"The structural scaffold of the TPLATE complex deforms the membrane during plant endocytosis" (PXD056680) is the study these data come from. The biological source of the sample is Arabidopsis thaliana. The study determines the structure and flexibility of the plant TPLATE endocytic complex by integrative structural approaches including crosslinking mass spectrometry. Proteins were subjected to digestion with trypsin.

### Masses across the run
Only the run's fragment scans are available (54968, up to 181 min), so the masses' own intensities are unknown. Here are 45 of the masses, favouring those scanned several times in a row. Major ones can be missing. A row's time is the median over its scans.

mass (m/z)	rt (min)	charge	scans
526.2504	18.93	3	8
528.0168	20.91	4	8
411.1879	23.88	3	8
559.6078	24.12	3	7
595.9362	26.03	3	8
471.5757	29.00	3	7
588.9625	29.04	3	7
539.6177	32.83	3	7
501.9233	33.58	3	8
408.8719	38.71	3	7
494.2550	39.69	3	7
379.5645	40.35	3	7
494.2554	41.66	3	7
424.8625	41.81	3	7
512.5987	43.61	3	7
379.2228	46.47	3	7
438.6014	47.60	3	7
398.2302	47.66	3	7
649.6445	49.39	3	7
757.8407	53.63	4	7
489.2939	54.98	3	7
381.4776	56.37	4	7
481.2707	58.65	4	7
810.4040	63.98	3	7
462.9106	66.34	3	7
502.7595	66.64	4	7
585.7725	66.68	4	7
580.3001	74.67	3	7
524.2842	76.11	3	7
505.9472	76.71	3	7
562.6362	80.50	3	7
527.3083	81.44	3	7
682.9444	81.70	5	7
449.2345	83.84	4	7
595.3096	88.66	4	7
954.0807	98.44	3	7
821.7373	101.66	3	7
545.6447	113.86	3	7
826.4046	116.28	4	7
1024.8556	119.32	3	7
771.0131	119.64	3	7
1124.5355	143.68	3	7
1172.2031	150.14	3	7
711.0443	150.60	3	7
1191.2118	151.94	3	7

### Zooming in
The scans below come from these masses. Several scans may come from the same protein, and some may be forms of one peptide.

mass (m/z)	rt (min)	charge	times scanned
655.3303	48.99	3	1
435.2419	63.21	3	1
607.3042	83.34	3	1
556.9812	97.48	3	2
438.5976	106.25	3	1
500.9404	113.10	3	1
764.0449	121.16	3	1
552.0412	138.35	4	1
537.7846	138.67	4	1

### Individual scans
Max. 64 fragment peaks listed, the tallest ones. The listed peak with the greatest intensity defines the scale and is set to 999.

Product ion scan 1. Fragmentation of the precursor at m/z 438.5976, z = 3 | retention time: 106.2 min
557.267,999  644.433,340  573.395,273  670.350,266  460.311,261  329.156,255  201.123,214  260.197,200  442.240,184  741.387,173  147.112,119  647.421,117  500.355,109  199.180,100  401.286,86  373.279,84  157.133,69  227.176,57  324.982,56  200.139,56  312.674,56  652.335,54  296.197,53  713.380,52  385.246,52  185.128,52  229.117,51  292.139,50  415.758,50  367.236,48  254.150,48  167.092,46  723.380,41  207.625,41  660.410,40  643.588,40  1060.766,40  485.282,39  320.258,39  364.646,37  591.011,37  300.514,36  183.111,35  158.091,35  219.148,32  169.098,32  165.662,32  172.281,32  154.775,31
Fragment annotation:
147.112 y1 +K
260.197 y2 +L
373.279 y3 +L
460.311 y4 +S
573.395 y5 +L
644.433 y6 +A
329.156 b3 +RGD
442.240 b4 +I
557.267 b5 +D
670.350 b6 +L
741.387 b7 +A
652.335 b6-H2O
723.380 b7-H2O
157.133 LA-CO internal
183.111 LS-H2O internal
185.128 LA internal
199.180 LL-CO internal
201.123 LS internal
227.176 LL internal
229.117 DI internal
385.246 LALS internal
Top candidate: RGDIDLALSLLK
How sure: almost certain
Other candidates: none found
Source protein: Pentatricopeptide repeat-containing protein At1g62930, chloroplastic (At1g62930, Q9LQ14) (or a close relative)

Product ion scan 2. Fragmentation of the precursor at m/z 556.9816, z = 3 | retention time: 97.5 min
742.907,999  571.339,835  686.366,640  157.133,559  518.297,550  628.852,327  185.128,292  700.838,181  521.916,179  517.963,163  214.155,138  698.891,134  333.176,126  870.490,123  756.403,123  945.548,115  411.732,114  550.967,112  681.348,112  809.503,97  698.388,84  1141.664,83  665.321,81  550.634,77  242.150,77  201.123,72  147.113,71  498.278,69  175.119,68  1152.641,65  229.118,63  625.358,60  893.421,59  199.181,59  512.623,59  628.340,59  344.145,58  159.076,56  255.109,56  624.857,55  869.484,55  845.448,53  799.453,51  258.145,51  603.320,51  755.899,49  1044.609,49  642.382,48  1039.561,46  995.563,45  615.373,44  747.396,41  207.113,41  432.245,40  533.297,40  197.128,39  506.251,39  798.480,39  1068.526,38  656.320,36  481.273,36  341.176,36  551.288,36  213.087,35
Fragment annotation:
147.113 y1 +K
333.176 y2 +E(+57.02)
432.245 y3 +V
642.382 y5 +PL
798.480 y6 +R
945.548 y7 +F
1044.609 y8 +V
1141.664 y9 +P
571.339 y9++
628.852 y10++ +D
686.366 y11++ +D
742.907 y12++ +L
799.453 y13++ +L
185.128 b2 +AL
625.358 y5-NH3
157.133 a2
197.128 PV internal
201.123 LD-CO internal
213.087 DP internal
229.118 LD internal
344.145 LDD internal
Top candidate: ALLDDPVFRPLVE(+57.02)K
How sure: highly likely
Other candidates: none found
Source protein: L-ascorbate peroxidase 1, cytosolic (APX1, Q05431)

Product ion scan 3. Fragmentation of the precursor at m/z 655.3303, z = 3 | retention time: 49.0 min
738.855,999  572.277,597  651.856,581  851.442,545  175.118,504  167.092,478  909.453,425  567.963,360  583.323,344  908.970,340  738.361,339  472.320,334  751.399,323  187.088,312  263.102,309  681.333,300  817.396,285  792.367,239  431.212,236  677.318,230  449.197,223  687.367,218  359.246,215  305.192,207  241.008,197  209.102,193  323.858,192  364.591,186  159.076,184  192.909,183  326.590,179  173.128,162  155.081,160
Fragment annotation:
175.118 y1 +R
359.246 y3 +AL
472.320 y4 +I
583.323 y11++
651.856 y12++ +H
687.367 y13++ +A
751.399 y14++ +Q
851.442 y16++ +AE
567.963 y16+++
908.970 y17++ +D
263.102 b2 +FD
Top candidate: FDAEQAHGANSGIH(+57.02)IALR
How sure: about even
Other candidates: FDAEQAH(+57.02)GANSGIHIALR - less likely
The doubt is over which residue is modified.
Source protein: L-ascorbate peroxidase 1, cytosolic (APX1, Q05431), if the peptide is right

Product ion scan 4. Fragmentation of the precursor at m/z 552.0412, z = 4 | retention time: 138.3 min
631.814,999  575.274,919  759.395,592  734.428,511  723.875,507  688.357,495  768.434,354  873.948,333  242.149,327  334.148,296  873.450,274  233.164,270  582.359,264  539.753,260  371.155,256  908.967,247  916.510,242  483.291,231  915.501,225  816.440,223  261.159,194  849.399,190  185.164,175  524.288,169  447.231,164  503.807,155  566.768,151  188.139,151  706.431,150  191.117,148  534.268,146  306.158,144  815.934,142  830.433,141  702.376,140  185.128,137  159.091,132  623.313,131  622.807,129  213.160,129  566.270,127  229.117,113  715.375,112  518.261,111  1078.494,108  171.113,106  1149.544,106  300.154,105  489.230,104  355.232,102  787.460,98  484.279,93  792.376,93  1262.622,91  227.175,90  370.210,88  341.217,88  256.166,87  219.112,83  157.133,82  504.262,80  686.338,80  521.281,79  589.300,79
Fragment annotation:
219.112 y5+++
792.376 y6 +H
849.399 y7 +G
489.230 y8++ +Q
1078.494 y9 +T
539.753 y9++
1149.544 y10 +A
1262.622 y11 +L
631.814 y11++
723.875 y13++ +AL
815.934 y15++ +LA
873.450 y16++ +D
908.967 y17++ +A
242.149 b3 +GAL
575.274 b6 +FAD
688.357 b7 +L
759.395 b8 +A
830.433 b9 +A
566.270 y10-H2O++
566.768 y10-NH3++
622.807 y11-H2O++
623.313 y11-NH3++
715.375 y13-NH3++
157.133 AL-CO internal
185.128 AL internal
227.175 LL internal
229.117 DL internal
233.164 LF-CO internal
256.166 LAA internal
261.159 LF internal
300.154 ADL internal
816.440 y15++ iso1
873.948 y16++ iso1
Top candidate: GALFADLAALLATQGHH(+57.02)DQAK
How sure: less likely
Other candidates: GALFADLAALLATQGH(+57.02)HDQAK - less likely; GALFADLAALLATQGHHD(+57.02)QAK - less likely
The doubt is over which residue is modified.
Source protein: AT5g35440/MOK9_2 (NOT10, Q93ZI7), if the peptide is right

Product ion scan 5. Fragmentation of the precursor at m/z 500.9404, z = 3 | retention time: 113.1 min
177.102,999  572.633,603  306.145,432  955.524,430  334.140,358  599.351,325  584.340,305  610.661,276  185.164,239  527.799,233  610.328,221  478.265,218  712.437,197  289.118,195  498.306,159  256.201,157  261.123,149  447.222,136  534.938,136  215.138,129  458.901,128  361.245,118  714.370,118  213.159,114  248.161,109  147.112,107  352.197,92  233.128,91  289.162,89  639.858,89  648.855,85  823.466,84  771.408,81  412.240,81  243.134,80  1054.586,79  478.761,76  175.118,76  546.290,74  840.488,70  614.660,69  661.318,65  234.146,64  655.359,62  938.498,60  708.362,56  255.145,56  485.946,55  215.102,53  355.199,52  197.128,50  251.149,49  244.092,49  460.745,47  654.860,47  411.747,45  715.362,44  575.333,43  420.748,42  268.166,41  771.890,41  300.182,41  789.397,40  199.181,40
Fragment annotation:
147.112 y1 +K
248.161 y2 +T
361.245 y3 +L
498.306 y4 +H
599.351 y5 +T
300.182 y5++
712.437 y6 +L
840.488 y7 +Q
420.748 y7++
955.524 y8 +D
478.265 y8++
1054.586 y9 +V
527.799 y9++
584.340 y10++ +L
648.855 y11++ +E
334.140 b2 +(+57.02)-FE
447.222 b3 +L
546.290 b4 +V
661.318 b5 +D
823.466 y7-NH3
411.747 y7-H2O++
412.240 y7-NH3++
938.498 y8-NH3
575.333 y10-H2O++
639.858 y11-H2O++
177.102 a1
306.145 a2
185.164 LV-CO internal
197.128 LT-H2O internal
213.159 LV internal
215.102 VD internal
215.138 LT internal
243.134 EL internal
244.092 DQ internal
251.149 HL internal
352.197 LTH internal
Top candidate: (+57.02)-FELVDQLTHLTK
How sure: more likely than not
Other candidates: FE(+57.02)LVDQLTHLTK - less likely
The doubt is over which residue is modified.
Source protein: Eukaryotic translation initiation factor 3 subunit C (TIF3C1, O49160)

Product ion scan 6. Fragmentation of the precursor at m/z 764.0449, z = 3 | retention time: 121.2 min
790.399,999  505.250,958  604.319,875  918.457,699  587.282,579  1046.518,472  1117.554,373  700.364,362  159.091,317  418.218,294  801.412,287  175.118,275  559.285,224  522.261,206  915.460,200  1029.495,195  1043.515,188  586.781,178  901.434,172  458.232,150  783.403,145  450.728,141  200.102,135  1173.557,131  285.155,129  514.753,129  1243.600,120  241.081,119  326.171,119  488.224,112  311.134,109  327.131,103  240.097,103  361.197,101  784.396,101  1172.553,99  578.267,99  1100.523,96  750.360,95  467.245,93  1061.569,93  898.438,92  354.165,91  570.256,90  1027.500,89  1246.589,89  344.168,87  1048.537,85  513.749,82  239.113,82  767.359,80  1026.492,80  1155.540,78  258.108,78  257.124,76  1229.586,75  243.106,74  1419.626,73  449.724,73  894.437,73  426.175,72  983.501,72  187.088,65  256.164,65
Fragment annotation:
175.118 y1 +R
361.197 y2 +W
1043.515 y8
522.261 y8++
1172.553 y9 +E
586.781 y9++
1243.600 y10 +A
458.232 b4
1046.518 b9
1117.554 b10 +A
559.285 b10++
1246.589 b11 +E
344.168 y2-NH3
700.364 y6-NH3
1026.492 y8-NH3
513.749 y8-NH3++
1155.540 y9-NH3
578.267 y9-NH3++
285.155 b5-NH3++
1029.495 b9-NH3
514.753 b9-H2O++
1100.523 b10-NH3
1229.586 b11-NH3
159.091 W immonium
587.282 y9++ iso1
1027.500 y8-NH3 iso1
1173.557 y9 iso1
Top candidate: SVRDKYEPAAEYYAATLWR at M+1
How sure: about even
Other candidates: none found
Source protein: REF/SRPP-like protein At2g47780 (At2g47780, O82246), if the peptide is right

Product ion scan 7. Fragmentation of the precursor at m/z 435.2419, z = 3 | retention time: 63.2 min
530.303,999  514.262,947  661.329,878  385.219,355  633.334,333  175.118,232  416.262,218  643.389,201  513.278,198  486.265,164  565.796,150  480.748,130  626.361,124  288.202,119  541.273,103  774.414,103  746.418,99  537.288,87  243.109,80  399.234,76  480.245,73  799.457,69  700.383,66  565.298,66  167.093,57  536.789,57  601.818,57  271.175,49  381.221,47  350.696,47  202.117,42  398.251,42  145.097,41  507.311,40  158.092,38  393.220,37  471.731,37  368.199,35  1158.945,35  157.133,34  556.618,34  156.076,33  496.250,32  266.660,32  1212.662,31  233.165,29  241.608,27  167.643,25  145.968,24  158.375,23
Fragment annotation:
175.118 y1 +R
288.202 y2 +L
416.262 y3 +Q
530.303 y4 +N
643.389 y5 +L
385.219 b3 +RLD
514.262 b4 +E
661.329 b5 +F
774.414 b6 +L
565.298 b9++ +NQL
158.092 y1-NH3
271.175 y2-NH3
398.251 y3-H2O
399.234 y3-NH3
513.278 y4-NH3
626.361 y5-NH3
565.796 y9-NH3++
496.250 b4-H2O
486.265 a4
633.334 a5
746.418 a6
243.109 NQ internal
Top candidate: RLDEFLNQLR
How sure: almost certain
Other candidates: none found
Source protein: DExH-box ATP-dependent RNA helicase DExH10 (HEN2, Q9ZVW2)

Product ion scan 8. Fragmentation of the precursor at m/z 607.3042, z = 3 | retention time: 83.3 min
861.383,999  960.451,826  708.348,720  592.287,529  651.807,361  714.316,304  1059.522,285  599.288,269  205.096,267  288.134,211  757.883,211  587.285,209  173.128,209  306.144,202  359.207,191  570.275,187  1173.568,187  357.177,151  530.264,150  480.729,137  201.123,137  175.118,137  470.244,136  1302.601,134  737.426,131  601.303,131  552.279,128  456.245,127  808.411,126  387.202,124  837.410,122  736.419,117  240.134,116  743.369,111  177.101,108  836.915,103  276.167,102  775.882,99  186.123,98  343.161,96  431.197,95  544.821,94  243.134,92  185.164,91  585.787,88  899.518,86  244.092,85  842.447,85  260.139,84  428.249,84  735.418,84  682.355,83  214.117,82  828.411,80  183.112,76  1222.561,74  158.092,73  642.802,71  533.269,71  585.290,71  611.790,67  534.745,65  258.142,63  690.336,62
Fragment annotation:
175.118 y1 +R
276.167 y2 +T
470.244 y3 +H(+57.02)
599.288 y4 +E
714.316 y5 +D
861.383 y6 +F
431.197 y6++
960.451 y7 +V
480.729 y7++
1059.522 y8 +V
530.264 y8++
1173.568 y9 +N
587.285 y9++
1302.601 y10 +E
651.807 y10++
708.348 y11++ +L
757.883 y12++ +V
808.411 y13++ +T
836.915 y14++ +G
205.096 b2 +FG
306.144 b3 +T
158.092 y1-NH3
642.802 y10-H2O++
828.411 y14-NH3++
288.134 b3-H2O
387.202 b4-H2O
743.369 b7-H2O
842.447 b8-H2O
177.101 a2
601.303 p-H2O+++
173.128 TV-CO internal
183.112 TV-H2O internal
186.123 NV-CO internal
201.123 TV internal
214.117 NV internal
240.134 GTV-H2O internal
243.134 LE internal
244.092 EN internal
258.142 GTV internal
343.161 ENV internal
357.177 LEN internal
456.245 VLEN internal
837.410 y14++ iso1
Top candidate: FGTVLENVVFDEH(+57.02)TR
How sure: highly likely
Other candidates: none found
Source protein: Phosphoenolpyruvate carboxykinase (ATP) 1 (PCK1, Q9T074) (or a close relative)

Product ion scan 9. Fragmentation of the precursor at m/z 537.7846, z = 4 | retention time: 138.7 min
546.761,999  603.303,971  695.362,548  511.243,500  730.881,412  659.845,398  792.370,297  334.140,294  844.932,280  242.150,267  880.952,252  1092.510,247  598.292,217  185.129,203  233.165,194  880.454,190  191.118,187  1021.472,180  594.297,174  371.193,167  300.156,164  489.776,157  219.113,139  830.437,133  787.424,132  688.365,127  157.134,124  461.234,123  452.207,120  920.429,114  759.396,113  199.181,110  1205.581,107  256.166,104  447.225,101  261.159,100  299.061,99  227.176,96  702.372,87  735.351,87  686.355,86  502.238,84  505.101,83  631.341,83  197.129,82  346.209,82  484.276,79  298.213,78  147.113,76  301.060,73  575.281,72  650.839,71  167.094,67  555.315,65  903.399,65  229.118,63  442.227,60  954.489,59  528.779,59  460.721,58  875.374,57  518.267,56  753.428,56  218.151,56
Fragment annotation:
147.113 y1 +K
218.151 y2 +A
346.209 y3 +Q
461.234 y4 +D
598.292 y5 +H
735.351 y6 +H
792.370 y7 +G
920.429 y8 +Q
460.721 y8++
1021.472 y9 +T
511.243 y9++
1092.510 y10 +A
546.761 y10++
603.303 y11++ +L
659.845 y12++ +L
695.362 y13++ +A
730.881 y14++ +A
787.424 y15++ +L
844.932 y16++ +D
880.454 y17++ +A
242.150 b3 +GAL
575.281 b6 +FAD
688.365 b7 +L
759.396 b8 +A
830.437 b9 +A
903.399 y8-NH3
452.207 y8-NH3++
502.238 y9-H2O++
594.297 y11-H2O++
650.839 y12-H2O++
686.355 y13-H2O++
157.134 AL-CO internal
185.129 AL internal
191.118 FA-CO internal
199.181 LL-CO internal
219.113 FA internal
227.176 LL internal
229.118 DL internal
233.165 LF-CO internal
256.166 LAA internal
261.159 LF internal
298.213 ALL internal
300.156 ADL internal
334.140 FAD internal
371.193 ADLA internal
447.225 LFAD internal
880.952 y17++ iso1
Top candidate: GALFADLAALLATQGHHDQAK
How sure: almost certain
Other candidates: none found
Source protein: AT5g35440/MOK9_2 (NOT10, Q93ZI7)

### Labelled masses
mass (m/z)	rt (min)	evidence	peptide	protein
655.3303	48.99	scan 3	FDAEQAHGANSGIH(+57.02)IALR (only a guess)	APX1, if the peptide is right
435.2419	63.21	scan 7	RLDEFLNQLR	HEN2
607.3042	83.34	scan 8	FGTVLENVVFDEH(+57.02)TR	PCK1 (or a close relative)
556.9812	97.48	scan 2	ALLDDPVFRPLVE(+57.02)K	APX1
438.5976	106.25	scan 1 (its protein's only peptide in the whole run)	RGDIDLALSLLK	At1g62930 (or a close relative) (rests on one peptide)
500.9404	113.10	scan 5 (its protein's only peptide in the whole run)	(+57.02)-FELVDQLTHLTK (site uncertain)	TIF3C1 (rests on one peptide)
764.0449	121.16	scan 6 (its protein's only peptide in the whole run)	SVRDKYEPAAEYYAATLWR at M+1 (uncertain)	At2g47780, if the peptide is right (rests on one peptide)
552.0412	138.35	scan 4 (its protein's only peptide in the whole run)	GALFADLAALLATQGHH(+57.02)DQAK (only a guess)	NOT10, if the peptide is right (rests on one peptide)
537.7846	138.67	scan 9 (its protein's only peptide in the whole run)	GALFADLAALLATQGHHDQAK	NOT10 (rests on one peptide)